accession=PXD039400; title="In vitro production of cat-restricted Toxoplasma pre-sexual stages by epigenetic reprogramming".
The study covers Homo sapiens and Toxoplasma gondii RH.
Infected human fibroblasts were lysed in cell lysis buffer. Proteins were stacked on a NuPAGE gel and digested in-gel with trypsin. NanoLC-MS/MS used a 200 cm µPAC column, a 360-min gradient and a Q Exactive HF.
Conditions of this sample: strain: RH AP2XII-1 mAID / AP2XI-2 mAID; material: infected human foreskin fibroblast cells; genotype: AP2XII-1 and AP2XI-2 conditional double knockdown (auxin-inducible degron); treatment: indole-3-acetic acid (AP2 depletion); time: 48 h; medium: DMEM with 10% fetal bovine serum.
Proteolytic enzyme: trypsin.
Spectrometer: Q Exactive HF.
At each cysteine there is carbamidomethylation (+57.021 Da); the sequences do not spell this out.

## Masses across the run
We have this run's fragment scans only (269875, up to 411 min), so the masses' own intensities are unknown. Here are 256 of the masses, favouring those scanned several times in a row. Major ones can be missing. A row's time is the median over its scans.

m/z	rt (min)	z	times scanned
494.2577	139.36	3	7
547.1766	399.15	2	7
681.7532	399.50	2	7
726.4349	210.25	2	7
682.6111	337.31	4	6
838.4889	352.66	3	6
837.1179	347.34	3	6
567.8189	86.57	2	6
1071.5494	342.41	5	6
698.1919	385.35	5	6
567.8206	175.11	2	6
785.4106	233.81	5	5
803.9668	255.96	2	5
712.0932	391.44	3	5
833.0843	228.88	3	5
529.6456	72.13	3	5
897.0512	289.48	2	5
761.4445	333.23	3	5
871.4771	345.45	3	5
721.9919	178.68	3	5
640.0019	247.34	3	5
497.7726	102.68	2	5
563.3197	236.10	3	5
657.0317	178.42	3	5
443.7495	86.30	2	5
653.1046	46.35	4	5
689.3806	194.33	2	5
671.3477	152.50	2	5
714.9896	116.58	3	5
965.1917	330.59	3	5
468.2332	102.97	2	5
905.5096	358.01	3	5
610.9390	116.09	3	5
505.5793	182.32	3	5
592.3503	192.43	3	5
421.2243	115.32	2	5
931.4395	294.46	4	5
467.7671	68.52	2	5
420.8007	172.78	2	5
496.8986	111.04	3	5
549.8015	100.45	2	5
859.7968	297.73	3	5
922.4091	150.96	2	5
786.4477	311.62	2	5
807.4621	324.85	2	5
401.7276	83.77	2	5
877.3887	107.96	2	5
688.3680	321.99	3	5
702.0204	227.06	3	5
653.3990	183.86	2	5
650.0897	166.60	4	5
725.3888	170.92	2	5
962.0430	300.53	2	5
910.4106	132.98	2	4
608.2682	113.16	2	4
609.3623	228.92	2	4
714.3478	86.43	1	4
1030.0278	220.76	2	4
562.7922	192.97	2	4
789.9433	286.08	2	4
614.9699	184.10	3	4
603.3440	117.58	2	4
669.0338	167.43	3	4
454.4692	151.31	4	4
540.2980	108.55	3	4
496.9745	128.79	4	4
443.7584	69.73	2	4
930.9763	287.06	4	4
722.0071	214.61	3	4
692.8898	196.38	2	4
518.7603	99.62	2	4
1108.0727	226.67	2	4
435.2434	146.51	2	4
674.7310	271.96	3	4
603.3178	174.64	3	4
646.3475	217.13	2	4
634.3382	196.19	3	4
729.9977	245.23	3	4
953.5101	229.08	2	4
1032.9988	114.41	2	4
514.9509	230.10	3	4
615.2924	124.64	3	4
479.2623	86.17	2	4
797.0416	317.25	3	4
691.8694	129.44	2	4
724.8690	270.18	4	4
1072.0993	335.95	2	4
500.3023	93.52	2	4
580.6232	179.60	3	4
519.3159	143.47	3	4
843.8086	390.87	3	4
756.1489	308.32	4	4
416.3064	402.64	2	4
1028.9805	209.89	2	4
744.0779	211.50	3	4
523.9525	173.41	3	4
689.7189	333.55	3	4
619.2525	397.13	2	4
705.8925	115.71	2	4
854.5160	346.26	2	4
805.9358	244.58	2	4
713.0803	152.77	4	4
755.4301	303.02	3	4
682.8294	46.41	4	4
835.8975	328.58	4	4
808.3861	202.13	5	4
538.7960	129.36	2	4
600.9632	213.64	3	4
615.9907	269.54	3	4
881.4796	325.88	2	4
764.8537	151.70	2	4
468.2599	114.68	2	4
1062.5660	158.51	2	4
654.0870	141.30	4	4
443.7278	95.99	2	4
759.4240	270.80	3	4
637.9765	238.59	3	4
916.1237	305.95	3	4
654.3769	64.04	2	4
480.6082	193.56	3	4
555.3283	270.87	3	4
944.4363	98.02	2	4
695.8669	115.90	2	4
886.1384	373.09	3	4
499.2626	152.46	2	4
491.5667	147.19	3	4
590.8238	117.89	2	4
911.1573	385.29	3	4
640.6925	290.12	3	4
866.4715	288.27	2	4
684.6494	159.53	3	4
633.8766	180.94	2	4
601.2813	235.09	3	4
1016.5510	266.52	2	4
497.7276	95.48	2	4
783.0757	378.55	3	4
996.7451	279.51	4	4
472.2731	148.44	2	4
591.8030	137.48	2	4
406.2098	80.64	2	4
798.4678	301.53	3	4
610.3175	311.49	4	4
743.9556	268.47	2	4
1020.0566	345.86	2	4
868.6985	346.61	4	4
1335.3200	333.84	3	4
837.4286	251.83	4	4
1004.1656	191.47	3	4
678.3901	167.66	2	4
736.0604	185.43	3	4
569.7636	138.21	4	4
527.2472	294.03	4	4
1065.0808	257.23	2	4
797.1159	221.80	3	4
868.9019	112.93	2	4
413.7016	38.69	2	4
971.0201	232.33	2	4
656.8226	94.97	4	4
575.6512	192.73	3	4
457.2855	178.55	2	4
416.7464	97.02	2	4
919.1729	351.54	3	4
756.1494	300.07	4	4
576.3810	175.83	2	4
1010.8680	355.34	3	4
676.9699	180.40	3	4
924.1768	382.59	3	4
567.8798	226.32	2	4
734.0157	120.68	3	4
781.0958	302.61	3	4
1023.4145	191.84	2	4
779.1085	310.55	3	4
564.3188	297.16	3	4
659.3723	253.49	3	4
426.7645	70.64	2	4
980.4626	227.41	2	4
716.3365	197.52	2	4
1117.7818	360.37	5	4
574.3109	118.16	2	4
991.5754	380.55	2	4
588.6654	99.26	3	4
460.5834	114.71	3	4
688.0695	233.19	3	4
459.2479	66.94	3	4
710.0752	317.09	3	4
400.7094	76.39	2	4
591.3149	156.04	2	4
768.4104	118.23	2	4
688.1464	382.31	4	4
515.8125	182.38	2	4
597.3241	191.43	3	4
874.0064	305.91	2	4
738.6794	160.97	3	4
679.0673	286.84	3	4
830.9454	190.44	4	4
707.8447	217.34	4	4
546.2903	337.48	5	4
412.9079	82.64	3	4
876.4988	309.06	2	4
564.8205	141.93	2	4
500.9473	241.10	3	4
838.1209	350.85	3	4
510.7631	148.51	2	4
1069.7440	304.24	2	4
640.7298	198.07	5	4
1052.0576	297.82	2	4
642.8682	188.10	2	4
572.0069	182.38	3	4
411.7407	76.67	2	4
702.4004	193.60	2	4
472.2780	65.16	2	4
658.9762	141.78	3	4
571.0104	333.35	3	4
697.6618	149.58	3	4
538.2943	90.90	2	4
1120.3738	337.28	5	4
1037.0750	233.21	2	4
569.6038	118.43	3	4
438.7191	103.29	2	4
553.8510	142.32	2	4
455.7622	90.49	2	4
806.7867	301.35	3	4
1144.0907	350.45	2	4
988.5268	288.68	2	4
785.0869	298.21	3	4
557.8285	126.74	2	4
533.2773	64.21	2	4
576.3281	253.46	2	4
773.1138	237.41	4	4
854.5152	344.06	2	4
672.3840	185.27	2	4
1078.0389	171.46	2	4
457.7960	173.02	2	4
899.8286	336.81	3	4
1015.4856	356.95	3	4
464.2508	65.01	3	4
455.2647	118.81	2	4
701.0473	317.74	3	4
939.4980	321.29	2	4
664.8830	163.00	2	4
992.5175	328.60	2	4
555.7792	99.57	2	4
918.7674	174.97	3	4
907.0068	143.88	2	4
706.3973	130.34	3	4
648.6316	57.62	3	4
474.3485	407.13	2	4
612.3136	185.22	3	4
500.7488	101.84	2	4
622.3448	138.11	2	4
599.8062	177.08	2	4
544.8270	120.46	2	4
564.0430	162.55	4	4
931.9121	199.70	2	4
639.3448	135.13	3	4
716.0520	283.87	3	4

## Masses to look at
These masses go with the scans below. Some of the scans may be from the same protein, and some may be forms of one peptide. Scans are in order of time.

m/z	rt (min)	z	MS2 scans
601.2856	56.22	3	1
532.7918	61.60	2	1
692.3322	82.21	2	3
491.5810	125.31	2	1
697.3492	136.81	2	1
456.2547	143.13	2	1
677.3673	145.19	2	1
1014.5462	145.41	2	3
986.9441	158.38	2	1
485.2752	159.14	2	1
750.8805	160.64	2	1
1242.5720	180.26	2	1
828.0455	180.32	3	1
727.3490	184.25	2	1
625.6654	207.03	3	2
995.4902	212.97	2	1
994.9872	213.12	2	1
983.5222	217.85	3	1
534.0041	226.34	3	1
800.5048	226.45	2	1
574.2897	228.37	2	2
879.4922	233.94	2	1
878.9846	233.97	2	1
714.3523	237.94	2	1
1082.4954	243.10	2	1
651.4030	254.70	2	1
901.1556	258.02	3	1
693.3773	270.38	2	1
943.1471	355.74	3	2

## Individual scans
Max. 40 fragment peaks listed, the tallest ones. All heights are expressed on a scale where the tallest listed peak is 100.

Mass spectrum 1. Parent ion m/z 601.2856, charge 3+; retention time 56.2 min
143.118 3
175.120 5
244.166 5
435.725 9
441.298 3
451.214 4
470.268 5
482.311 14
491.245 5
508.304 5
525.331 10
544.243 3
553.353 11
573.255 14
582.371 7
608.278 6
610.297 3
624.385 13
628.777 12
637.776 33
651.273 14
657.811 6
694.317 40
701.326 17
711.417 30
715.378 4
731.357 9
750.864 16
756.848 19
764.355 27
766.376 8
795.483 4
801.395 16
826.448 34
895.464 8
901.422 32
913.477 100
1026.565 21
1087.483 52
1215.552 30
Ranking: {"EATLLECDSEEPRPR": 0.99}
Fragment annotation:
143.118 3 ?
175.120 5 y(1)
244.166 5 ?
435.725 9 y(7)++
441.298 3 ?
451.214 4 ?
470.268 5 ?
482.311 14 ?
491.245 5 ?
508.304 5 y(4)-NH3
525.331 10 y(4)
544.243 3 ?
553.353 11 ?
573.255 14 y(9)++
582.371 7 ?
608.278 6 ?
610.297 3 ?
624.385 13 ?
628.777 12 y(10)-H2O++
637.776 33 y(10)++
651.273 14 ?
657.811 6 ?
694.317 40 y(11)++
701.326 17 ?
711.417 30 ?
715.378 4 ?
731.357 9 ?
750.864 16 y(12)++
756.848 19 b(13)-H2O++
764.355 27 ?
766.376 8 y(6)-NH3
795.483 4 ?
801.395 16 y(13)++
826.448 34 ?
895.464 8 ?
901.422 32 prec++
913.477 100 ?
1026.565 21 ?
1087.483 52 ?
1215.552 30 ?

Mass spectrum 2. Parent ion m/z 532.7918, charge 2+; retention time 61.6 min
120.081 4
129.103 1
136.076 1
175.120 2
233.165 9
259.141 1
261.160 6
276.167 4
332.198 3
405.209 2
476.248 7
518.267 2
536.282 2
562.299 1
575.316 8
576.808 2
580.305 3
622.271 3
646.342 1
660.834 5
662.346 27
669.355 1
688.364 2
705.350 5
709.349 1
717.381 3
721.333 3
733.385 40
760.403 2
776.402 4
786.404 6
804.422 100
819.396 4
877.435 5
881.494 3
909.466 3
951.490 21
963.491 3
Ranking: {"LFAASVAETR": 0.99}
Fragment annotation:
120.081 4 Imm-F
129.103 1 ?
136.076 1 ?
175.120 2 y(1)
233.165 9 a(2)
259.141 1 y(2)-NH3
261.160 6 b(2)
276.167 4 y(2)
332.198 3 b(3)
405.209 2 y(3)
476.248 7 y(4)
518.267 2 ?
536.282 2 ?
562.299 1 ?
575.316 8 y(5)
576.808 2 ?
580.305 3 ?
622.271 3 ?
646.342 1 ?
660.834 5 ?
662.346 27 y(6)
669.355 1 ?
688.364 2 ?
705.350 5 ?
709.349 1 ?
717.381 3 ?
721.333 3 ?
733.385 40 y(7)
760.403 2 ?
776.402 4 ?
786.404 6 y(8)-H2O
804.422 100 y(8)
819.396 4 ?
877.435 5 ?
881.494 3 ?
909.466 3 ?
951.490 21 y(9)
963.491 3 ?

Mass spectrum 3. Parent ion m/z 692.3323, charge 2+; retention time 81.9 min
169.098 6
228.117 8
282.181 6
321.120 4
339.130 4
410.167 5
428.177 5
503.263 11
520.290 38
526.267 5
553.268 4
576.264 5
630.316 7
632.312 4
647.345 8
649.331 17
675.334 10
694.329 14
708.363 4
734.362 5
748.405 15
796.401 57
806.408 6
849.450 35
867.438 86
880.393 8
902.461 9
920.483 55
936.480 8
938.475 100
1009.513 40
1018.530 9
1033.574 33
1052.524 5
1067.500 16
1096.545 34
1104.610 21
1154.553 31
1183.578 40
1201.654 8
Ranking: {"EASSAAAFEPTFR": 0.99}
Fragment annotation:
169.098 6 ?
228.117 8 ?
282.181 6 ?
321.120 4 ?
339.130 4 ?
410.167 5 ?
428.177 5 b(5)-H2O
503.263 11 y(4)-NH3
520.290 38 y(4)
526.267 5 ?
553.268 4 ?
576.264 5 ?
630.316 7 ?
632.312 4 ?
647.345 8 ?
649.331 17 y(5)
675.334 10 ?
694.329 14 ?
708.363 4 ?
734.362 5 ?
748.405 15 ?
796.401 57 y(6)
806.408 6 ?
849.450 35 ?
867.438 86 y(7)
880.393 8 ?
902.461 9 ?
920.483 55 ?
936.480 8 ?
938.475 100 y(8)
1009.513 40 y(9)
1018.530 9 ?
1033.574 33 ?
1052.524 5 ?
1067.500 16 ?
1096.545 34 y(10)
1104.610 21 ?
1154.553 31 ?
1183.578 40 y(11)
1201.654 8 ?

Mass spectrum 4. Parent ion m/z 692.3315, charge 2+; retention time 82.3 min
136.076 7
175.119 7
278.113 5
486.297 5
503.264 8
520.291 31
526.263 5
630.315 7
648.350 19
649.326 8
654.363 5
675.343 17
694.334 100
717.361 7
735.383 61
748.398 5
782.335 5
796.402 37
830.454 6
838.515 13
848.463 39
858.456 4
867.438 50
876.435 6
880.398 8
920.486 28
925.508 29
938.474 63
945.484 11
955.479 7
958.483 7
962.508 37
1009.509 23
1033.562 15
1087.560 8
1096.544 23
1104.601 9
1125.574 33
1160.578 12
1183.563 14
The same precursor as scan 3 and at about the same time. Recurring here: that scan's y(4), y(5), y(6), y(7), y(8), y(9), y(10) and y(11).
Ranking: {"EASSAAAFEPTFR": 0.99}
Fragment annotation:
136.076 7 ?
175.119 7 y(1)
278.113 5 ?
486.297 5 ?
503.264 8 y(4)-NH3
520.291 31 y(4)
526.263 5 ?
630.315 7 ?
648.350 19 ?
649.326 8 y(5)
654.363 5 ?
675.343 17 ?
694.334 100 ?
717.361 7 ?
735.383 61 ?
748.398 5 ?
782.335 5 ?
796.402 37 y(6)
830.454 6 ?
838.515 13 ?
848.463 39 ?
858.456 4 ?
867.438 50 y(7)
876.435 6 ?
880.398 8 ?
920.486 28 ?
925.508 29 ?
938.474 63 y(8)
945.484 11 ?
955.479 7 ?
958.483 7 ?
962.508 37 ?
1009.509 23 y(9)
1033.562 15 ?
1087.560 8 ?
1096.544 23 y(10)
1104.601 9 ?
1125.574 33 ?
1160.578 12 ?
1183.563 14 y(11)

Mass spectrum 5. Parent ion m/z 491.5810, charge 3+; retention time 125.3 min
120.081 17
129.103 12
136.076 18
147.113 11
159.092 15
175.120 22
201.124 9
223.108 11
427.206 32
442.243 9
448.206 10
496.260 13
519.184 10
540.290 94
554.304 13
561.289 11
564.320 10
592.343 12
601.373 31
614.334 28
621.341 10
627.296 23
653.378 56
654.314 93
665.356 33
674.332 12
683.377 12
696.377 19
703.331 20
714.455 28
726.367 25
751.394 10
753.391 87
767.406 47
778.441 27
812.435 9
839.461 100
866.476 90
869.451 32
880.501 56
Ranking: {"CQETLWILHDR isolated at M+2": 0.99}
Fragment annotation:
120.081 17 ?
129.103 12 ?
136.076 18 ?
147.113 11 ?
159.092 15 Imm-W
175.120 22 y(1)
201.124 9 ?
223.108 11 ?
427.206 32 y(3)
442.243 9 ?
448.206 10 ?
496.260 13 ?
519.184 10 b(4)
540.290 94 y(4)
554.304 13 ?
561.289 11 ?
564.320 10 ?
592.343 12 ?
601.373 31 ?
614.334 28 ?
621.341 10 ?
627.296 23 ?
653.378 56 y(5)
654.314 93 ?
665.356 33 ?
674.332 12 ?
683.377 12 ?
696.377 19 ?
703.331 20 ?
714.455 28 ?
726.367 25 ?
751.394 10 ?
753.391 87 ?
767.406 47 ?
778.441 27 ?
812.435 9 ?
839.461 100 y(6)
866.476 90 ?
869.451 32 ?
880.501 56 ?

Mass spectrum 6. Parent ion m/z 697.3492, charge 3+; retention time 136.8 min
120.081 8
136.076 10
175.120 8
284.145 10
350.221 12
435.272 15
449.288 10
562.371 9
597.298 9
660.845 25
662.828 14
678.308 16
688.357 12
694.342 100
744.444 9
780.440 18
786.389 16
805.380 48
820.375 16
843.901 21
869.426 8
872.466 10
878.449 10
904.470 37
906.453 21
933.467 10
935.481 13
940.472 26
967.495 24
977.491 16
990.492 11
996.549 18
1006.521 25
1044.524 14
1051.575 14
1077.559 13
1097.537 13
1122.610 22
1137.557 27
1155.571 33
Ranking: {"VHLVLW(diox)CSQLQPGETYK": 0.90}
Fragment annotation:
120.081 8 ?
136.076 10 Imm-Y
175.120 8 ?
284.145 10 ?
350.221 12 b(3)
435.272 15 ?
449.288 10 b(4)
562.371 9 b(5)
597.298 9 y(5)
660.845 25 ?
662.828 14 ?
678.308 16 ?
688.357 12 ?
694.342 100 y(6)
744.444 9 ?
780.440 18 b(6)
786.389 16 ?
805.380 48 y(7)-NH3
820.375 16 ?
843.901 21 ?
869.426 8 ?
872.466 10 ?
878.449 10 ?
904.470 37 ?
906.453 21 ?
933.467 10 ?
935.481 13 y(8)
940.472 26 b(7)
967.495 24 ?
977.491 16 ?
990.492 11 ?
996.549 18 ?
1006.521 25 ?
1044.524 14 ?
1051.575 14 ?
1077.559 13 ?
1097.537 13 ?
1122.610 22 ?
1137.557 27 b(9)-H2O
1155.571 33 b(9)

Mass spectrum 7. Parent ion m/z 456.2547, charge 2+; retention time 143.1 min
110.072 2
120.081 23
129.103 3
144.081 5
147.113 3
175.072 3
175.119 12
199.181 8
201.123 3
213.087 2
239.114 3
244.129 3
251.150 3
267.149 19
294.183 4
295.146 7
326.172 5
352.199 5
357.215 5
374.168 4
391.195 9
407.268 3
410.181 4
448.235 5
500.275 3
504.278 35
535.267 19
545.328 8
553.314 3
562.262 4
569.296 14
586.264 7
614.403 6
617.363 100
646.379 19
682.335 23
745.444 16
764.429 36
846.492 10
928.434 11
Ranking: {"FFLLTDR": 0.99}
Fragment annotation:
110.072 2 ?
120.081 23 Imm-F
129.103 3 ?
144.081 5 ?
147.113 3 ?
175.072 3 ?
175.119 12 y(1)
199.181 8 ?
201.123 3 ?
213.087 2 ?
239.114 3 ?
244.129 3 y(4)-NH3++
251.150 3 ?
267.149 19 a(2)
294.183 4 ?
295.146 7 b(2)
326.172 5 ?
352.199 5 ?
357.215 5 ?
374.168 4 y(3)-NH3
391.195 9 y(3)
407.268 3 ?
410.181 4 ?
448.235 5 ?
500.275 3 ?
504.278 35 y(4)
535.267 19 ?
545.328 8 ?
553.314 3 ?
562.262 4 ?
569.296 14 ?
586.264 7 ?
614.403 6 ?
617.363 100 y(5)
646.379 19 ?
682.335 23 ?
745.444 16 ?
764.429 36 y(6)
846.492 10 ?
928.434 11 ?

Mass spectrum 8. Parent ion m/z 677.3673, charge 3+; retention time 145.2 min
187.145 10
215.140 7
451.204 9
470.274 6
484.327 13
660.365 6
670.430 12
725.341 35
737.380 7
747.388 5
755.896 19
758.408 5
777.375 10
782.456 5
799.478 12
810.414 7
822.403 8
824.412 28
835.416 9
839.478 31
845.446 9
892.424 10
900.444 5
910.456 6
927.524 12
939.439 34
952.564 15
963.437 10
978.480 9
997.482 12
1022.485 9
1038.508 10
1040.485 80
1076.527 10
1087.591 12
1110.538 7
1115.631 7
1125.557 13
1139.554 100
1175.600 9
Ranking: {"LVAFSPPSSSQQESVPVLR isolated at M+2": 0.90}
Fragment annotation:
187.145 10 ?
215.140 7 ?
451.204 9 ?
470.274 6 ?
484.327 13 y(4)
660.365 6 ?
670.430 12 y(6)
725.341 35 ?
737.380 7 ?
747.388 5 y(14)-NH3++
755.896 19 y(14)++
758.408 5 ?
777.375 10 ?
782.456 5 y(7)-NH3
799.478 12 y(7)
810.414 7 ?
822.403 8 ?
824.412 28 ?
835.416 9 ?
839.478 31 ?
845.446 9 ?
892.424 10 ?
900.444 5 ?
910.456 6 ?
927.524 12 y(8)
939.439 34 ?
952.564 15 ?
963.437 10 ?
978.480 9 ?
997.482 12 ?
1022.485 9 ?
1038.508 10 ?
1040.485 80 ?
1076.527 10 ?
1087.591 12 ?
1110.538 7 ?
1115.631 7 ?
1125.557 13 ?
1139.554 100 ?
1175.600 9 ?

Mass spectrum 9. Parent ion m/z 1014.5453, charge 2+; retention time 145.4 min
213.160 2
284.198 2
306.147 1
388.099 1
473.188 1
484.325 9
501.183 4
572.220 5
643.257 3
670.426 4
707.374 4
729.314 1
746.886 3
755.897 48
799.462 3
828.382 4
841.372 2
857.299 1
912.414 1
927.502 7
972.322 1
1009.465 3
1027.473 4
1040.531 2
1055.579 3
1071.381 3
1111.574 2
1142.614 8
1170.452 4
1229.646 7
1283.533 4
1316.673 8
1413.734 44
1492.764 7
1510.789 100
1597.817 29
Ranking: {"LVAFSPPSSSQQESVPVLR": 0.99}
Fragment annotation:
213.160 2 b(2)
284.198 2 b(3)
306.147 1 int AFS
388.099 1 ?
473.188 1 ?
484.325 9 y(4)
501.183 4 ?
572.220 5 ?
643.257 3 ?
670.426 4 y(6)
707.374 4 y(13)++
729.314 1 ?
746.886 3 y(14)-H2O++
755.897 48 y(14)++
799.462 3 y(7)
828.382 4 ?
841.372 2 ?
857.299 1 ?
912.414 1 ?
927.502 7 ?
972.322 1 ?
1009.465 3 ?
1027.473 4 ?
1040.531 2 ?
1055.579 3 y(9)
1071.381 3 ?
1111.574 2 ?
1142.614 8 y(10)
1170.452 4 ?
1229.646 7 y(11)
1283.533 4 ?
1316.673 8 y(12)
1413.734 44 y(13)
1492.764 7 y(14)-H2O
1510.789 100 y(14)
1597.817 29 y(15)

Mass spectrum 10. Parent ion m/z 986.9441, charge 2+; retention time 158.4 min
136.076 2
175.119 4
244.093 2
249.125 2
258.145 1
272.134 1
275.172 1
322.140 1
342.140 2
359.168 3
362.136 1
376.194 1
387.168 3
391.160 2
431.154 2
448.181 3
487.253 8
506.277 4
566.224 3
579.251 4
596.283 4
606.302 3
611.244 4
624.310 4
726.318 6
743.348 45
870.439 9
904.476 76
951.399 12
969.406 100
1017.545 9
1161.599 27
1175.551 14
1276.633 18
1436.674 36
Ranking: {"ADYGECDSGLPMAVMTVR isolated at M+1": 0.90}
Fragment annotation:
136.076 2 Imm-Y
175.119 4 y(1)
244.093 2 ?
249.125 2 ?
258.145 1 int SGL
272.134 1 ?
275.172 1 ?
322.140 1 a(3)
342.140 2 ?
359.168 3 ?
362.136 1 ?
376.194 1 ?
387.168 3 ?
391.160 2 ?
431.154 2 ?
448.181 3 ?
487.253 8 ?
506.277 4 y(4)
566.224 3 ?
579.251 4 ?
596.283 4 ?
606.302 3 ?
611.244 4 ?
624.310 4 ?
726.318 6 ?
743.348 45 ?
870.439 9 ?
904.476 76 y(8)
951.399 12 ?
969.406 100 ?
1017.545 9 ?
1161.599 27 ?
1175.551 14 ?
1276.633 18 y(12)
1436.674 36 y(13)

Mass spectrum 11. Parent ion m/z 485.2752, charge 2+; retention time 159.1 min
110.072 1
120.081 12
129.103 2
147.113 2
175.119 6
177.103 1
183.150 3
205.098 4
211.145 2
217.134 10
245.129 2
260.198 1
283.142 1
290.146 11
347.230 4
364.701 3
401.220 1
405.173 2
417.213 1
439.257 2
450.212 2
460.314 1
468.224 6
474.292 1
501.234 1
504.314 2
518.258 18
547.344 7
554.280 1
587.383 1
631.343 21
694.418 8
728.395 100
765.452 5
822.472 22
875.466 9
Ranking: {"FGAFSLSLK": 0.99}
Fragment annotation:
110.072 1 ?
120.081 12 Imm-F
129.103 2 y(1)-H2O
147.113 2 y(1)
175.119 6 ?
177.103 1 a(2)
183.150 3 ?
205.098 4 b(2)
211.145 2 ?
217.134 10 ?
245.129 2 ?
260.198 1 y(2)
283.142 1 ?
290.146 11 ?
347.230 4 y(3)
364.701 3 ?
401.220 1 ?
405.173 2 ?
417.213 1 ?
439.257 2 ?
450.212 2 ?
460.314 1 y(4)
468.224 6 ?
474.292 1 ?
501.234 1 ?
504.314 2 ?
518.258 18 ?
547.344 7 y(5)
554.280 1 ?
587.383 1 ?
631.343 21 ?
694.418 8 y(6)
728.395 100 ?
765.452 5 y(7)
822.472 22 y(8)
875.466 9 ?

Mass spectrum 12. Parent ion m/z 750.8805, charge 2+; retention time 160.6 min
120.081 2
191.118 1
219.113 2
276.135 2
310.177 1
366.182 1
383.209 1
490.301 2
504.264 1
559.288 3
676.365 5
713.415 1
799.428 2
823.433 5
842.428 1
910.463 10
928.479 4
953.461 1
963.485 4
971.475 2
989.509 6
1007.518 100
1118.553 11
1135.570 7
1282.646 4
Ranking: {"FAFQPSFGETTLR": 0.99}
Fragment annotation:
120.081 2 Imm-F
191.118 1 a(2)
219.113 2 b(2)
276.135 2 int FQ
310.177 1 ?
366.182 1 b(3)
383.209 1 ?
490.301 2 y(4)
504.264 1 y(9)++
559.288 3 y(10)-H2O++
676.365 5 y(6)
713.415 1 ?
799.428 2 ?
823.433 5 y(7)
842.428 1 ?
910.463 10 y(8)
928.479 4 ?
953.461 1 ?
963.485 4 ?
971.475 2 ?
989.509 6 y(9)-H2O
1007.518 100 y(9)
1118.553 11 y(10)-NH3
1135.570 7 y(10)
1282.646 4 y(11)

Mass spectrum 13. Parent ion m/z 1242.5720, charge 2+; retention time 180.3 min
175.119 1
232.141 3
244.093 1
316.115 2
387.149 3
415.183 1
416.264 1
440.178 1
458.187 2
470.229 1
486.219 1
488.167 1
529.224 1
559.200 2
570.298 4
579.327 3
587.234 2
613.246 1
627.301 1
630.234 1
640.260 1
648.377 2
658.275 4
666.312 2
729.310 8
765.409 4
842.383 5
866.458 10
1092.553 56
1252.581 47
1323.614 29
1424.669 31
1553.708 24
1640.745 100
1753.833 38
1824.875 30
Ranking: {"AGDVDEAALSETACPETWYQLR isolated at M+2": 0.99}
Fragment annotation:
175.119 1 y(1)
232.141 3 ?
244.093 1 b(3)
316.115 2 int DEA
387.149 3 ?
415.183 1 int VDEA
416.264 1 y(3)
440.178 1 b(5)-H2O
458.187 2 b(5)
470.229 1 ?
486.219 1 ?
488.167 1 ?
529.224 1 ?
559.200 2 ?
570.298 4 ?
579.327 3 y(4)
587.234 2 b(6)
613.246 1 ?
627.301 1 ?
630.234 1 ?
640.260 1 b(7)-H2O
648.377 2 ?
658.275 4 b(7)
666.312 2 ?
729.310 8 b(8)
765.409 4 y(5)
842.383 5 b(9)
866.458 10 y(6)
1092.553 56 y(8)
1252.581 47 y(9)
1323.614 29 y(10)
1424.669 31 y(11)
1553.708 24 y(12)
1640.745 100 y(13)
1753.833 38 y(14)
1824.875 30 y(15)

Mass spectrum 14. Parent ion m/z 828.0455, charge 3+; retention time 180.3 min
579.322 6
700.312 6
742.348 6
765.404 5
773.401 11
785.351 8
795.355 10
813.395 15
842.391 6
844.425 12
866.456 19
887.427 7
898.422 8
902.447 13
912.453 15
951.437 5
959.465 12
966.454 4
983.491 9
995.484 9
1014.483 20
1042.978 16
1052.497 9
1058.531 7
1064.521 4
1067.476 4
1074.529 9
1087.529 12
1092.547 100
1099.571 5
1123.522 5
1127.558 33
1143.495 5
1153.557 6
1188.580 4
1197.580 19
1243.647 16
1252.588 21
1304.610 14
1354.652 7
Ranking: {"AGDVDEAALSETACPETWYQLR": 0.90}
Fragment annotation:
579.322 6 y(4)
700.312 6 ?
742.348 6 ?
765.404 5 y(5)
773.401 11 ?
785.351 8 ?
795.355 10 ?
813.395 15 ?
842.391 6 b(9)
844.425 12 ?
866.456 19 y(6)
887.427 7 ?
898.422 8 ?
902.447 13 ?
912.453 15 ?
951.437 5 ?
959.465 12 ?
966.454 4 ?
983.491 9 ?
995.484 9 y(7)
1014.483 20 ?
1042.978 16 ?
1052.497 9 ?
1058.531 7 ?
1064.521 4 ?
1067.476 4 ?
1074.529 9 y(8)-H2O
1087.529 12 ?
1092.547 100 y(8)
1099.571 5 ?
1123.522 5 ?
1127.558 33 ?
1143.495 5 ?
1153.557 6 ?
1188.580 4 ?
1197.580 19 ?
1243.647 16 ?
1252.588 21 y(9)
1304.610 14 ?
1354.652 7 ?

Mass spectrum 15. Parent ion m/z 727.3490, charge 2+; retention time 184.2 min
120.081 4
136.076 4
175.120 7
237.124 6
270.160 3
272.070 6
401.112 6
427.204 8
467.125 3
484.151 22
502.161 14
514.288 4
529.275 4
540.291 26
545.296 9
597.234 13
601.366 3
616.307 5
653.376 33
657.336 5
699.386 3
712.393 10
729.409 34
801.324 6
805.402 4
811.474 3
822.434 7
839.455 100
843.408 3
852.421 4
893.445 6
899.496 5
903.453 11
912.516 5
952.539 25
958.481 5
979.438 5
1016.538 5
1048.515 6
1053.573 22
Ranking: {"CQ(-nh3)ETLWILHDR": 0.75}
Fragment annotation:
120.081 4 ?
136.076 4 ?
175.120 7 y(1)
237.124 6 ?
270.160 3 ?
272.070 6 b(2)
401.112 6 b(3)
427.204 8 y(3)
467.125 3 ?
484.151 22 b(4)-H2O
502.161 14 b(4)
514.288 4 ?
529.275 4 ?
540.291 26 y(4)
545.296 9 ?
597.234 13 b(5)-H2O
601.366 3 ?
616.307 5 ?
653.376 33 y(5)
657.336 5 ?
699.386 3 ?
712.393 10 ?
729.409 34 ?
801.324 6 b(6)
805.402 4 ?
811.474 3 ?
822.434 7 y(6)-NH3
839.455 100 y(6)
843.408 3 ?
852.421 4 ?
893.445 6 ?
899.496 5 ?
903.453 11 ?
912.516 5 ?
952.539 25 y(7)
958.481 5 ?
979.438 5 ?
1016.538 5 ?
1048.515 6 ?
1053.573 22 y(8)

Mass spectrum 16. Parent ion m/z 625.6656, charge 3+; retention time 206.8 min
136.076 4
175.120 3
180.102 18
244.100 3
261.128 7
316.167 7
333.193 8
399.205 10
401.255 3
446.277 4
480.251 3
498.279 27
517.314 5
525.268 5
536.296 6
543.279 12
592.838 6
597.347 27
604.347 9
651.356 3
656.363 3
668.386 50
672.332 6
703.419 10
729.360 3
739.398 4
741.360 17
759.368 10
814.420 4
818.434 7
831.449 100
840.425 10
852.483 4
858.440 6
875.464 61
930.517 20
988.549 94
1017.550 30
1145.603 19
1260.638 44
Ranking: {"VSPAFIDQSVYAVVSHR": 0.99}
Fragment annotation:
136.076 4 Imm-Y
175.120 3 y(1)
180.102 18 ?
244.100 3 ?
261.128 7 ?
316.167 7 int PAF
333.193 8 ?
399.205 10 ?
401.255 3 ?
446.277 4 ?
480.251 3 ?
498.279 27 y(4)
517.314 5 ?
525.268 5 ?
536.296 6 ?
543.279 12 ?
592.838 6 ?
597.347 27 y(5)
604.347 9 ?
651.356 3 y(6)-NH3
656.363 3 ?
668.386 50 y(6)
672.332 6 int PAFIDQ
703.419 10 ?
729.360 3 ?
739.398 4 ?
741.360 17 ?
759.368 10 ?
814.420 4 y(7)-NH3
818.434 7 ?
831.449 100 y(7)
840.425 10 b(8)-H2O
852.483 4 ?
858.440 6 b(8)
875.464 61 ?
930.517 20 y(8)
988.549 94 ?
1017.550 30 y(9)
1145.603 19 y(10)
1260.638 44 y(11)
Likely also present: LM(ox)LGDVSALWK/2 at m/z 624.84, with b(2) 261.13, y(2) 333.19, y(3) 446.28, y(4) 517.31, y(5) 604.35, y(6) 703.42, y(8) 875.46, y(9) 988.55

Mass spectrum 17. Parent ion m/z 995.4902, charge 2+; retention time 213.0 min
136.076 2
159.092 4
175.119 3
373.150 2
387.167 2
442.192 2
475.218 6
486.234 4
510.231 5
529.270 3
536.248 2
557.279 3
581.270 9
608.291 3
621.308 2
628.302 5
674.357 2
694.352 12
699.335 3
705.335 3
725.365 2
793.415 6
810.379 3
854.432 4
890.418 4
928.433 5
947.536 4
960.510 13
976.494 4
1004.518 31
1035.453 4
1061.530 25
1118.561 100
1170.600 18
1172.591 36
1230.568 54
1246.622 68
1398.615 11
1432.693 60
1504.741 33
Ranking: {"LGWEAWQGGPNVLAGYDR isolated at M+1": 0.99}
Fragment annotation:
136.076 2 Imm-Y
159.092 4 Imm-W
175.119 3 y(1)
373.150 2 int GWE
387.167 2 int WEA
442.192 2 ?
475.218 6 ?
486.234 4 b(4)
510.231 5 y(4)
529.270 3 ?
536.248 2 ?
557.279 3 b(5)
581.270 9 y(5)
608.291 3 ?
621.308 2 ?
628.302 5 ?
674.357 2 ?
694.352 12 y(6)
699.335 3 ?
705.335 3 ?
725.365 2 ?
793.415 6 y(7)
810.379 3 ?
854.432 4 ?
890.418 4 ?
928.433 5 b(8)
947.536 4 ?
960.510 13 ?
976.494 4 ?
1004.518 31 y(9)
1035.453 4 ?
1061.530 25 y(10)
1118.561 100 y(11)
1170.600 18 ?
1172.591 36 ?
1230.568 54 ?
1246.622 68 y(12)
1398.615 11 ?
1432.693 60 y(13)
1504.741 33 ?

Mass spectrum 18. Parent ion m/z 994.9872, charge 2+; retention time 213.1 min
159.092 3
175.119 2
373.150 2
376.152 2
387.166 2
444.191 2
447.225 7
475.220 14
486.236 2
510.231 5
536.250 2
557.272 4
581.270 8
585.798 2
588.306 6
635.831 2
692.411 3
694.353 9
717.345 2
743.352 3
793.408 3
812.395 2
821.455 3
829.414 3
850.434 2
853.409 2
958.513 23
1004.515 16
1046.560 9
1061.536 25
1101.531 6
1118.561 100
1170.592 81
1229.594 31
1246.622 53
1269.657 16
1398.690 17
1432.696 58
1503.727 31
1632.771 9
Ranking: {"LGWEAWQGGPNVLAGYDR": 0.99}
Fragment annotation:
159.092 3 Imm-W
175.119 2 y(1)
373.150 2 int GWE
376.152 2 ?
387.166 2 int WEA
444.191 2 int GWEA
447.225 7 ?
475.220 14 ?
486.236 2 b(4)
510.231 5 y(4)
536.250 2 ?
557.272 4 b(5)
581.270 8 y(5)
585.798 2 ?
588.306 6 ?
635.831 2 ?
692.411 3 ?
694.353 9 y(6)
717.345 2 ?
743.352 3 b(6)
793.408 3 y(7)
812.395 2 ?
821.455 3 ?
829.414 3 ?
850.434 2 ?
853.409 2 b(7)-H2O
958.513 23 ?
1004.515 16 y(9)
1046.560 9 ?
1061.536 25 y(10)
1101.531 6 y(11)-NH3
1118.561 100 y(11)
1170.592 81 ?
1229.594 31 y(12)-NH3
1246.622 53 y(12)
1269.657 16 ?
1398.690 17 ?
1432.696 58 y(13)
1503.727 31 y(14)
1632.771 9 y(15)

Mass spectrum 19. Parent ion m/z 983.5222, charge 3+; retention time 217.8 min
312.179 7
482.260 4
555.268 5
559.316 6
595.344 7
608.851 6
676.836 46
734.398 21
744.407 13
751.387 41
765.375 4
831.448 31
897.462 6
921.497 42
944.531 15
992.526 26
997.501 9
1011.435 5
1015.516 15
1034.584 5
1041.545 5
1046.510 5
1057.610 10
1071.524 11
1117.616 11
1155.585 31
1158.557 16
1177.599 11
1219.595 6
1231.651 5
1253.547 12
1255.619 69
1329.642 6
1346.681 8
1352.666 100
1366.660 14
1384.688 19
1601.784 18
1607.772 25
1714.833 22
Ranking: {"LPAVVDPASALTVSGSVQTYAGLPVQDHR": 0.90}
Fragment annotation:
312.179 7 y(2)
482.260 4 int PAVVD
555.268 5 y(4)
559.316 6 ?
595.344 7 b(6)
608.851 6 ?
676.836 46 ?
734.398 21 ?
744.407 13 ?
751.387 41 y(6)
765.375 4 ?
831.448 31 ?
897.462 6 ?
921.497 42 b(10)
944.531 15 ?
992.526 26 y(9)
997.501 9 ?
1011.435 5 ?
1015.516 15 ?
1034.584 5 b(11)
1041.545 5 y(20)-NH3++
1046.510 5 ?
1057.610 10 ?
1071.524 11 ?
1117.616 11 b(12)-H2O
1155.585 31 y(10)
1158.557 16 ?
1177.599 11 y(23)++
1219.595 6 ?
1231.651 5 ?
1253.547 12 ?
1255.619 69 ?
1329.642 6 ?
1346.681 8 ?
1352.666 100 ?
1366.660 14 y(12)-H2O
1384.688 19 y(12)
1601.784 18 ?
1607.772 25 ?
1714.833 22 y(16)

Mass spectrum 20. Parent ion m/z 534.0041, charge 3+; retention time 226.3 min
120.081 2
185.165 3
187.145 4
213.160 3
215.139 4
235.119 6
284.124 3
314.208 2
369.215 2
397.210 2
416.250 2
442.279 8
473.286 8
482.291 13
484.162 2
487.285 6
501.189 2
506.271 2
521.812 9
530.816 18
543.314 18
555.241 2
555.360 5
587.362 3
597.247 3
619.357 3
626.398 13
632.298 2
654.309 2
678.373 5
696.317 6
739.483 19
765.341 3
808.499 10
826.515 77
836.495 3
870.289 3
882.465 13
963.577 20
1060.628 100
Ranking: {"LTLVLPHSLALPVAR": 0.99}
Fragment annotation:
120.081 2 ?
185.165 3 int LV-CO
187.145 4 a(2)
213.160 3 int LV
215.139 4 b(2)
235.119 6 int PH
284.124 3 ?
314.208 2 int TLV
369.215 2 ?
397.210 2 ?
416.250 2 ?
442.279 8 y(4)
473.286 8 y(9)-H2O++
482.291 13 y(9)++
484.162 2 ?
487.285 6 ?
501.189 2 ?
506.271 2 int PHSLA
521.812 9 y(10)-H2O++
530.816 18 y(10)++
543.314 18 ?
555.241 2 ?
555.360 5 y(5)
587.362 3 y(11)++
597.247 3 ?
619.357 3 int PHSLAL
626.398 13 y(6)
632.298 2 ?
654.309 2 ?
678.373 5 ?
696.317 6 ?
739.483 19 y(7)
765.341 3 ?
808.499 10 y(8)-H2O
826.515 77 y(8)
836.495 3 ?
870.289 3 ?
882.465 13 ?
963.577 20 y(9)
1060.628 100 y(10)

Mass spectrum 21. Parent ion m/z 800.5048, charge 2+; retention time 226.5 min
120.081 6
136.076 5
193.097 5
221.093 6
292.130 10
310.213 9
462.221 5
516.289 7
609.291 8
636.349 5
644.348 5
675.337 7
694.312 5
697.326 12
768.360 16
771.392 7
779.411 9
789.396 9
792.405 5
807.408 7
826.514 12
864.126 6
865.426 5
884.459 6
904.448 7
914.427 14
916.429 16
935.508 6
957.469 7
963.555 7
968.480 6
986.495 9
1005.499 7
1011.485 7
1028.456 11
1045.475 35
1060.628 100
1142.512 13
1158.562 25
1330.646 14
The same neutral mass as scan 20, in a different charge state and at about the same time. The peaks in common include that scan's y(8), y(9) and y(10).
Ranking: {"LTLVLPHSLALPVAR": 0.60}
Fragment annotation:
120.081 6 ?
136.076 5 ?
193.097 5 ?
221.093 6 ?
292.130 10 ?
310.213 9 b(3)-H2O
462.221 5 ?
516.289 7 ?
609.291 8 ?
636.349 5 ?
644.348 5 ?
675.337 7 ?
694.312 5 ?
697.326 12 ?
768.360 16 ?
771.392 7 ?
779.411 9 ?
789.396 9 ?
792.405 5 ?
807.408 7 ?
826.514 12 y(8)
864.126 6 ?
865.426 5 ?
884.459 6 ?
904.448 7 ?
914.427 14 ?
916.429 16 ?
935.508 6 ?
957.469 7 ?
963.555 7 y(9)
968.480 6 ?
986.495 9 ?
1005.499 7 ?
1011.485 7 ?
1028.456 11 ?
1045.475 35 ?
1060.628 100 y(10)
1142.512 13 ?
1158.562 25 ?
1330.646 14 ?

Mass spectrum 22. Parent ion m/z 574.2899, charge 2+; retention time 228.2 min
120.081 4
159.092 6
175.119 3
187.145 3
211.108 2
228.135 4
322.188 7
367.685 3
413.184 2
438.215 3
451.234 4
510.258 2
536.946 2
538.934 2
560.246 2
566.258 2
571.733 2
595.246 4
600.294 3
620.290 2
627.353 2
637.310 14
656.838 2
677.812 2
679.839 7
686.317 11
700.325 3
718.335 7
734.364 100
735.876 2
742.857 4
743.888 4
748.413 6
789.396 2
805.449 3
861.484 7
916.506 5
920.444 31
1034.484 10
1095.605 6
Ranking: {"LNWPWEFR": 0.99}
Fragment annotation:
120.081 4 Imm-F
159.092 6 Imm-W
175.119 3 y(1)
187.145 3 ?
211.108 2 b(2)-NH3
228.135 4 b(2)
322.188 7 y(2)
367.685 3 y(5)++
413.184 2 int PWE
438.215 3 ?
451.234 4 y(3)
510.258 2 ?
536.946 2 ?
538.934 2 ?
560.246 2 ?
566.258 2 ?
571.733 2 ?
595.246 4 ?
600.294 3 ?
620.290 2 y(4)-NH3
627.353 2 ?
637.310 14 y(4)
656.838 2 ?
677.812 2 ?
679.839 7 ?
686.317 11 ?
700.325 3 ?
718.335 7 ?
734.364 100 y(5)
735.876 2 ?
742.857 4 ?
743.888 4 ?
748.413 6 ?
789.396 2 ?
805.449 3 ?
861.484 7 ?
916.506 5 ?
920.444 31 y(6)
1034.484 10 y(7)
1095.605 6 ?

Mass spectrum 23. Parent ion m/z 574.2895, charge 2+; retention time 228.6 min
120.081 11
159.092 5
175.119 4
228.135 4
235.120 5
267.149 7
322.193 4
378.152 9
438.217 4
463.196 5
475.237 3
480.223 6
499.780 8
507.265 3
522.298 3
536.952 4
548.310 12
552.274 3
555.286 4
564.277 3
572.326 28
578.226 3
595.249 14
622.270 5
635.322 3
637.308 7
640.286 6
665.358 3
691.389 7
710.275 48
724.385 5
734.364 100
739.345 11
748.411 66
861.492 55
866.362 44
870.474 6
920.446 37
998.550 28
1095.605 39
Same precursor as scan 22 and at about the same time. The peaks in common include that scan's b(2), y(1), y(2), y(4), y(5) and y(6).
Ranking: {"LNWPWEFR": 0.98}
Fragment annotation:
120.081 11 Imm-F
159.092 5 Imm-W
175.119 4 y(1)
228.135 4 b(2)
235.120 5 ?
267.149 7 ?
322.193 4 y(2)
378.152 9 ?
438.217 4 ?
463.196 5 int WEF
475.237 3 ?
480.223 6 ?
499.780 8 ?
507.265 3 ?
522.298 3 ?
536.952 4 ?
548.310 12 ?
552.274 3 ?
555.286 4 ?
564.277 3 ?
572.326 28 ?
578.226 3 ?
595.249 14 ?
622.270 5 ?
635.322 3 ?
637.308 7 y(4)
640.286 6 ?
665.358 3 ?
691.389 7 ?
710.275 48 ?
724.385 5 ?
734.364 100 y(5)
739.345 11 ?
748.411 66 ?
861.492 55 ?
866.362 44 ?
870.474 6 ?
920.446 37 y(6)
998.550 28 ?
1095.605 39 ?
Likely also present: FFTDLPHIGALGFQR/3 at m/z 573.64, with y(6) 691.39, y(7) 748.41, y(8) 861.49, y(9) 998.55, y(10) 1095.61

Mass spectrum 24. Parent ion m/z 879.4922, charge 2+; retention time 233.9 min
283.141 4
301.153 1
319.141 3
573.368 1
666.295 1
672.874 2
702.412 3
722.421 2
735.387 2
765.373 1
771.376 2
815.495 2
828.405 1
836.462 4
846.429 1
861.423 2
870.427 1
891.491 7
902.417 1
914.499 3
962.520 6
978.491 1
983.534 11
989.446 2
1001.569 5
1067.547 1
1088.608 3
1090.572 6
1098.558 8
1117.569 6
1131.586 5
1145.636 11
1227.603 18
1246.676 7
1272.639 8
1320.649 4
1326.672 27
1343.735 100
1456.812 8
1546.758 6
Ranking: {"ATQLPTGSWLEVSVLR isolated at M+1": 0.99}
Fragment annotation:
283.141 4 b(3)-H2O
301.153 1 b(3)
319.141 3 ?
573.368 1 y(5)
666.295 1 ?
672.874 2 ?
702.412 3 y(6)
722.421 2 ?
735.387 2 ?
765.373 1 ?
771.376 2 ?
815.495 2 y(7)
828.405 1 ?
836.462 4 ?
846.429 1 ?
861.423 2 ?
870.427 1 ?
891.491 7 ?
902.417 1 ?
914.499 3 ?
962.520 6 ?
978.491 1 ?
983.534 11 ?
989.446 2 ?
1001.569 5 y(8)
1067.547 1 ?
1088.608 3 y(9)
1090.572 6 ?
1098.558 8 ?
1117.569 6 ?
1131.586 5 ?
1145.636 11 y(10)
1227.603 18 ?
1246.676 7 y(11)
1272.639 8 ?
1320.649 4 ?
1326.672 27 ?
1343.735 100 y(12)
1456.812 8 y(13)
1546.758 6 ?

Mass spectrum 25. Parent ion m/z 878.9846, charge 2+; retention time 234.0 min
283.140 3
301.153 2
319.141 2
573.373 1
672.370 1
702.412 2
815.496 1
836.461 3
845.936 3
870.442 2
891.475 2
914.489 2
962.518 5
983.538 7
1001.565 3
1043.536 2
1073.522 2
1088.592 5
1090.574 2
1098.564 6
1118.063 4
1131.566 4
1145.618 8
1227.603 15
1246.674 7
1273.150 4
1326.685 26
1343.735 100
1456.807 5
Ranking: {"ATQLPTGSWLEVSVLR": 0.99}
Fragment annotation:
283.140 3 b(3)-H2O
301.153 2 b(3)
319.141 2 ?
573.373 1 y(5)
672.370 1 y(12)++
702.412 2 y(6)
815.496 1 y(7)
836.461 3 ?
845.936 3 ?
870.442 2 ?
891.475 2 ?
914.489 2 ?
962.518 5 ?
983.538 7 ?
1001.565 3 y(8)
1043.536 2 ?
1073.522 2 ?
1088.592 5 y(9)
1090.574 2 ?
1098.564 6 ?
1118.063 4 ?
1131.566 4 ?
1145.618 8 y(10)
1227.603 15 ?
1246.674 7 y(11)
1273.150 4 ?
1326.685 26 y(12)-NH3
1343.735 100 y(12)
1456.807 5 y(13)

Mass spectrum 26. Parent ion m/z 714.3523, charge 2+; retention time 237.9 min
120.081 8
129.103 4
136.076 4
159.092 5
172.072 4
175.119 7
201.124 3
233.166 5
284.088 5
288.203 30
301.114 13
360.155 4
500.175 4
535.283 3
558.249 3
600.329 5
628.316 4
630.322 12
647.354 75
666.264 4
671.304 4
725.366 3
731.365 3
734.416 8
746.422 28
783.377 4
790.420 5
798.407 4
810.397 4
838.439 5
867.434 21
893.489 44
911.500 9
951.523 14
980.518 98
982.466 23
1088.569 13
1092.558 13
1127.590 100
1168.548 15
Ranking: {"NGEFSFVPFDIR": 0.99}
Fragment annotation:
120.081 8 Imm-F
129.103 4 ?
136.076 4 ?
159.092 5 ?
172.072 4 b(2)
175.119 7 y(1)
201.124 3 ?
233.166 5 ?
284.088 5 b(3)-NH3
288.203 30 y(2)
301.114 13 b(3)
360.155 4 int PFD
500.175 4 ?
535.283 3 ?
558.249 3 ?
600.329 5 ?
628.316 4 ?
630.322 12 y(5)-NH3
647.354 75 y(5)
666.264 4 ?
671.304 4 ?
725.366 3 ?
731.365 3 ?
734.416 8 ?
746.422 28 y(6)
783.377 4 ?
790.420 5 ?
798.407 4 ?
810.397 4 ?
838.439 5 ?
867.434 21 ?
893.489 44 y(7)
911.500 9 ?
951.523 14 ?
980.518 98 y(8)
982.466 23 ?
1088.569 13 ?
1092.558 13 ?
1127.590 100 y(9)
1168.548 15 ?

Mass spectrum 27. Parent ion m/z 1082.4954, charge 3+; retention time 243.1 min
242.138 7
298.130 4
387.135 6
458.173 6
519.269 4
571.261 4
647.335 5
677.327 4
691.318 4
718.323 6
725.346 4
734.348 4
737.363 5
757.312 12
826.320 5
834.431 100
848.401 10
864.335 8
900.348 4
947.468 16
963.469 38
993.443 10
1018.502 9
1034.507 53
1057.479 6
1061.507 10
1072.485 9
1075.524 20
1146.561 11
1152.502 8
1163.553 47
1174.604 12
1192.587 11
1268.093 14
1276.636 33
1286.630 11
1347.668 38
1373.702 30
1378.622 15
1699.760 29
Ranking: {"EGEEGEGGHTATWGDVDAVALEAEPFAACIR isolated at M+1": 0.90}
Fragment annotation:
242.138 7 ?
298.130 4 ?
387.135 6 ?
458.173 6 ?
519.269 4 y(4)
571.261 4 ?
647.335 5 ?
677.327 4 ?
691.318 4 ?
718.323 6 ?
725.346 4 ?
734.348 4 ?
737.363 5 y(6)
757.312 12 ?
826.320 5 ?
834.431 100 y(7)
848.401 10 ?
864.335 8 b(17)++
900.348 4 ?
947.468 16 ?
963.469 38 y(8)
993.443 10 ?
1018.502 9 ?
1034.507 53 y(9)
1057.479 6 ?
1061.507 10 ?
1072.485 9 ?
1075.524 20 ?
1146.561 11 ?
1152.502 8 ?
1163.553 47 y(10)
1174.604 12 ?
1192.587 11 ?
1268.093 14 ?
1276.636 33 y(11)
1286.630 11 ?
1347.668 38 y(12)
1373.702 30 ?
1378.622 15 ?
1699.760 29 ?

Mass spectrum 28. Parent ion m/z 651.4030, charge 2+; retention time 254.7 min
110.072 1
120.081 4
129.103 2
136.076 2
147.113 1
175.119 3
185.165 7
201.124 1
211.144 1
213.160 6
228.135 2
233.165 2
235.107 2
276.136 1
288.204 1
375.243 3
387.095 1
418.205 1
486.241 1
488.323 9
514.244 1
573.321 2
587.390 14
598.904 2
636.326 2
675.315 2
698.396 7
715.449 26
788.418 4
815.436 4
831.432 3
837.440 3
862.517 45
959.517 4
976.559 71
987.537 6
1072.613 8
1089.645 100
Ranking: {"LVLNFQVLSLR": 0.99}
Fragment annotation:
110.072 1 ?
120.081 4 Imm-F
129.103 2 ?
136.076 2 ?
147.113 1 ?
175.119 3 y(1)
185.165 7 a(2)
201.124 1 int LS
211.144 1 ?
213.160 6 b(2)
228.135 2 int LN
233.165 2 ?
235.107 2 ?
276.136 1 int FQ
288.204 1 y(2)
375.243 3 ?
387.095 1 ?
418.205 1 ?
486.241 1 ?
488.323 9 y(4)
514.244 1 ?
573.321 2 ?
587.390 14 y(5)
598.904 2 ?
636.326 2 ?
675.315 2 ?
698.396 7 b(6)-NH3
715.449 26 y(6)
788.418 4 ?
815.436 4 ?
831.432 3 ?
837.440 3 ?
862.517 45 y(7)
959.517 4 ?
976.559 71 y(8)
987.537 6 ?
1072.613 8 y(9)-NH3
1089.645 100 y(9)

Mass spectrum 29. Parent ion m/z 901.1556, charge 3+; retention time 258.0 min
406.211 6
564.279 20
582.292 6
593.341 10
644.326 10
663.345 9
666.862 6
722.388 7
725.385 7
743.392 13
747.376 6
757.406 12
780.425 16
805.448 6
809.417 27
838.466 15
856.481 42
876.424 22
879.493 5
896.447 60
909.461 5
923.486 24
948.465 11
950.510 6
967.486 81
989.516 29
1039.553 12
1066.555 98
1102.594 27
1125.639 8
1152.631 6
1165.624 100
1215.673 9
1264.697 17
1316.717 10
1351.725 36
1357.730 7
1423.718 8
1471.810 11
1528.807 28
Ranking: {"VTGLTGDVLPPQTASVVVASSEFSLAR": 0.90}
Fragment annotation:
406.211 6 ?
564.279 20 ?
582.292 6 int PPQTAS
593.341 10 y(5)
644.326 10 b(7)
663.345 9 ?
666.862 6 ?
722.388 7 y(6)
725.385 7 b(8)-H2O
743.392 13 b(8)
747.376 6 ?
757.406 12 ?
780.425 16 ?
805.448 6 ?
809.417 27 y(7)
838.466 15 b(9)-H2O
856.481 42 b(9)
876.424 22 ?
879.493 5 ?
896.447 60 y(8)
909.461 5 ?
923.486 24 y(18)++
948.465 11 ?
950.510 6 ?
967.486 81 y(9)
989.516 29 ?
1039.553 12 ?
1066.555 98 y(10)
1102.594 27 ?
1125.639 8 ?
1152.631 6 ?
1165.624 100 y(11)
1215.673 9 ?
1264.697 17 y(12)
1316.717 10 ?
1351.725 36 y(13)
1357.730 7 ?
1423.718 8 ?
1471.810 11 ?
1528.807 28 ?

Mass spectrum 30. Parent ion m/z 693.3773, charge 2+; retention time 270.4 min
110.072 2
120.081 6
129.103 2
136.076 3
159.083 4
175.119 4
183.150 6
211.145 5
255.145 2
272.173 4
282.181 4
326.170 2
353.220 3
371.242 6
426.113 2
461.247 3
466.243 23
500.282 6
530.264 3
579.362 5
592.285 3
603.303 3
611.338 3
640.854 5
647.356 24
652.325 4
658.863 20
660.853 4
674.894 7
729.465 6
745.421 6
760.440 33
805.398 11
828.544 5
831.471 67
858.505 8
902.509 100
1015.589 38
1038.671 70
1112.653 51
Ranking: {"SADPLAALFEVPR": 0.99}
Fragment annotation:
110.072 2 ?
120.081 6 Imm-F
129.103 2 ?
136.076 3 ?
159.083 4 ?
175.119 4 y(1)
183.150 6 int PL-CO
211.145 5 int PL
255.145 2 y(2)-NH3
272.173 4 y(2)
282.181 4 int PLA
326.170 2 int DPL
353.220 3 int PLAA
371.242 6 y(3)
426.113 2 ?
461.247 3 ?
466.243 23 ?
500.282 6 y(4)
530.264 3 ?
579.362 5 ?
592.285 3 ?
603.303 3 ?
611.338 3 ?
640.854 5 y(12)-H2O++
647.356 24 y(5)
652.325 4 ?
658.863 20 ?
660.853 4 ?
674.894 7 ?
729.465 6 ?
745.421 6 ?
760.440 33 y(6)
805.398 11 ?
828.544 5 ?
831.471 67 y(7)
858.505 8 ?
902.509 100 y(8)
1015.589 38 y(9)
1038.671 70 ?
1112.653 51 y(10)

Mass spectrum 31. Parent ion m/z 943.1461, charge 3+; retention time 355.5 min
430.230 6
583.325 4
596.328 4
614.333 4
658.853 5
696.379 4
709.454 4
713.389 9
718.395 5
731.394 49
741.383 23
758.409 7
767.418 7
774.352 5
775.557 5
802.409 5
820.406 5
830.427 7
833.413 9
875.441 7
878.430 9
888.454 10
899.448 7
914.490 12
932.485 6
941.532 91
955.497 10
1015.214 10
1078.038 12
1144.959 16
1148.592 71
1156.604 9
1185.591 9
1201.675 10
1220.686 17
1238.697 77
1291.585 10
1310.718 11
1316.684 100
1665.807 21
Ranking: {"YSGPLGVASAFLSSSSPAPHFAFFGAVR": 0.60}
Fragment annotation:
430.230 6 ?
583.325 4 ?
596.328 4 ?
614.333 4 ?
658.853 5 y(12)++
696.379 4 y(6)
709.454 4 ?
713.389 9 ?
718.395 5 ?
731.394 49 ?
741.383 23 ?
758.409 7 ?
767.418 7 y(7)
774.352 5 ?
775.557 5 ?
802.409 5 ?
820.406 5 ?
830.427 7 ?
833.413 9 ?
875.441 7 ?
878.430 9 ?
888.454 10 ?
899.448 7 ?
914.490 12 y(8)
932.485 6 ?
941.532 91 ?
955.497 10 ?
1015.214 10 ?
1078.038 12 ?
1144.959 16 ?
1148.592 71 y(10)
1156.604 9 ?
1185.591 9 ?
1201.675 10 ?
1220.686 17 ?
1238.697 77 ?
1291.585 10 ?
1310.718 11 ?
1316.684 100 y(12)
1665.807 21 ?

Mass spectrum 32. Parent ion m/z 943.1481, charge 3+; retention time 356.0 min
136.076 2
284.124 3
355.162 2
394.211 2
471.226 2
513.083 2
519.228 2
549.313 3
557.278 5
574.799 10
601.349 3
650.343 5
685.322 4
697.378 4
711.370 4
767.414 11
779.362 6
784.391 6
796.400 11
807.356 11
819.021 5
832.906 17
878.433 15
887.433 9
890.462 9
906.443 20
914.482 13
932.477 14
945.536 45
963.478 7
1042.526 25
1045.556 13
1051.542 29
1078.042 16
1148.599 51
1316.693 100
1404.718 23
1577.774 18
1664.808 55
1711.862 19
Ranking: {"YSGPLGVASAFLSSSSPAPHFAFFGAVR": 0.90}
Fragment annotation:
136.076 2 Imm-Y
284.124 3 ?
355.162 2 ?
394.211 2 ?
471.226 2 ?
513.083 2 ?
519.228 2 ?
549.313 3 y(5)
557.278 5 ?
574.799 10 y(10)++
601.349 3 ?
650.343 5 ?
685.322 4 ?
697.378 4 ?
711.370 4 ?
767.414 11 y(7)
779.362 6 ?
784.391 6 ?
796.400 11 ?
807.356 11 ?
819.021 5 ?
832.906 17 y(16)++
878.433 15 ?
887.433 9 ?
890.462 9 ?
906.443 20 ?
914.482 13 y(8)
932.477 14 ?
945.536 45 ?
963.478 7 ?
1042.526 25 ?
1045.556 13 ?
1051.542 29 y(9)
1078.042 16 ?
1148.599 51 y(10)
1316.693 100 y(12)
1404.718 23 ?
1577.774 18 y(15)
1664.808 55 y(16)
1711.862 19 ?

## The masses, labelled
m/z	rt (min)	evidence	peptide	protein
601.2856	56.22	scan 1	EATLLECDSEEPRPR	Bacterial alpha-2-macroglobulin MG10 domain-containing protein (B9QNR2)
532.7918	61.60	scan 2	LFAASVAETR	Bacterial alpha-2-macroglobulin MG10 domain-containing protein (B9QNR2)
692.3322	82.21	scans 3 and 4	EASSAAAFEPTFR	Bacterial alpha-2-macroglobulin MG10 domain-containing protein (B9QNR2)
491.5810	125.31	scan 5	CQETLWILHDR isolated at M+2	Bacterial alpha-2-macroglobulin MG10 domain-containing protein (B9QNR2)
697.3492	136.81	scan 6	VHLVLW(diox)CSQLQPGETYK	Bacterial alpha-2-macroglobulin MG10 domain-containing protein (B9QNR2)
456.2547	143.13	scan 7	FFLLTDR	Bacterial alpha-2-macroglobulin MG10 domain-containing protein (B9QNR2)
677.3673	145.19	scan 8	LVAFSPPSSSQQESVPVLR isolated at M+2	Bacterial alpha-2-macroglobulin MG10 domain-containing protein (B9QNR2)
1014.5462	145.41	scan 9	LVAFSPPSSSQQESVPVLR	Bacterial alpha-2-macroglobulin MG10 domain-containing protein (B9QNR2)
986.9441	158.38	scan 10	ADYGECDSGLPMAVMTVR isolated at M+1	Bacterial alpha-2-macroglobulin MG10 domain-containing protein (B9QNR2)
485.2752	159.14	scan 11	FGAFSLSLK	Bacterial alpha-2-macroglobulin MG10 domain-containing protein (B9QNR2)
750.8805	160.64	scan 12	FAFQPSFGETTLR	Bacterial alpha-2-macroglobulin MG10 domain-containing protein (B9QNR2)
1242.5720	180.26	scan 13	AGDVDEAALSETACPETWYQLR isolated at M+2	Bacterial alpha-2-macroglobulin MG10 domain-containing protein (B9QNR2)
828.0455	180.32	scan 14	AGDVDEAALSETACPETWYQLR	Bacterial alpha-2-macroglobulin MG10 domain-containing protein (B9QNR2)
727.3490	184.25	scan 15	CQ(-nh3)ETLWILHDR (uncertain)	Bacterial alpha-2-macroglobulin MG10 domain-containing protein (B9QNR2), if the peptide is right
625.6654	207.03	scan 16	VSPAFIDQSVYAVVSHR	Bacterial alpha-2-macroglobulin MG10 domain-containing protein (B9QNR2)
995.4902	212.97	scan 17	LGWEAWQGGPNVLAGYDR isolated at M+1	Bacterial alpha-2-macroglobulin MG10 domain-containing protein (B9QNR2)
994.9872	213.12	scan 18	LGWEAWQGGPNVLAGYDR	Bacterial alpha-2-macroglobulin MG10 domain-containing protein (B9QNR2)
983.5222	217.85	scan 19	LPAVVDPASALTVSGSVQTYAGLPVQDHR	Bacterial alpha-2-macroglobulin MG10 domain-containing protein (B9QNR2)
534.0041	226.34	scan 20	LTLVLPHSLALPVAR	Bacterial alpha-2-macroglobulin MG10 domain-containing protein (B9QNR2)
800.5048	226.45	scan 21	LTLVLPHSLALPVAR (uncertain)	Bacterial alpha-2-macroglobulin MG10 domain-containing protein (B9QNR2), if the peptide is right
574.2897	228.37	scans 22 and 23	LNWPWEFR	Bacterial alpha-2-macroglobulin MG10 domain-containing protein (B9QNR2)
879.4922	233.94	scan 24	ATQLPTGSWLEVSVLR isolated at M+1	Bacterial alpha-2-macroglobulin MG10 domain-containing protein (B9QNR2)
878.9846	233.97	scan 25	ATQLPTGSWLEVSVLR	Bacterial alpha-2-macroglobulin MG10 domain-containing protein (B9QNR2)
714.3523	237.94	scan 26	NGEFSFVPFDIR	Bacterial alpha-2-macroglobulin MG10 domain-containing protein (B9QNR2)
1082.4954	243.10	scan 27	EGEEGEGGHTATWGDVDAVALEAEPFAACIR isolated at M+1	Bacterial alpha-2-macroglobulin MG10 domain-containing protein (B9QNR2)
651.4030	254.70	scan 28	LVLNFQVLSLR	Bacterial alpha-2-macroglobulin MG10 domain-containing protein (B9QNR2)
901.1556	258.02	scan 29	VTGLTGDVLPPQTASVVVASSEFSLAR	Bacterial alpha-2-macroglobulin MG10 domain-containing protein (B9QNR2)
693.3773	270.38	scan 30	SADPLAALFEVPR	Bacterial alpha-2-macroglobulin MG10 domain-containing protein (B9QNR2)
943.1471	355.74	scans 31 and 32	YSGPLGVASAFLSSSSPAPHFAFFGAVR	Bacterial alpha-2-macroglobulin MG10 domain-containing protein (B9QNR2)

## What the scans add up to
- Scans 1, 2, 3, 4, 5, 6, 7, 8, 9, 10, 11, 12, 13, 14, 16, 17, 18, 19, 20, 22, 23, 24, 25, 26, 27, 28, 29, 30 and 32: 23 peptides of Bacterial alpha-2-macroglobulin MG10 domain-containing protein (BN1205_038390, B9QNR2, Toxoplasma gondii). These scans cover residues 54-85, 255-267, 302-313, 396-440, 474-488, 588-604, 651-661, 672-689, 694-724, 840-850, 862-886, 954-961, 966-983, 994-1000, 1086-1094, 1114-1135, 1168-1196, 1201-1213, 1329-1355 and 1384-1399 of its 3029 residues. Scans 15, 21 and 31 may belong here too.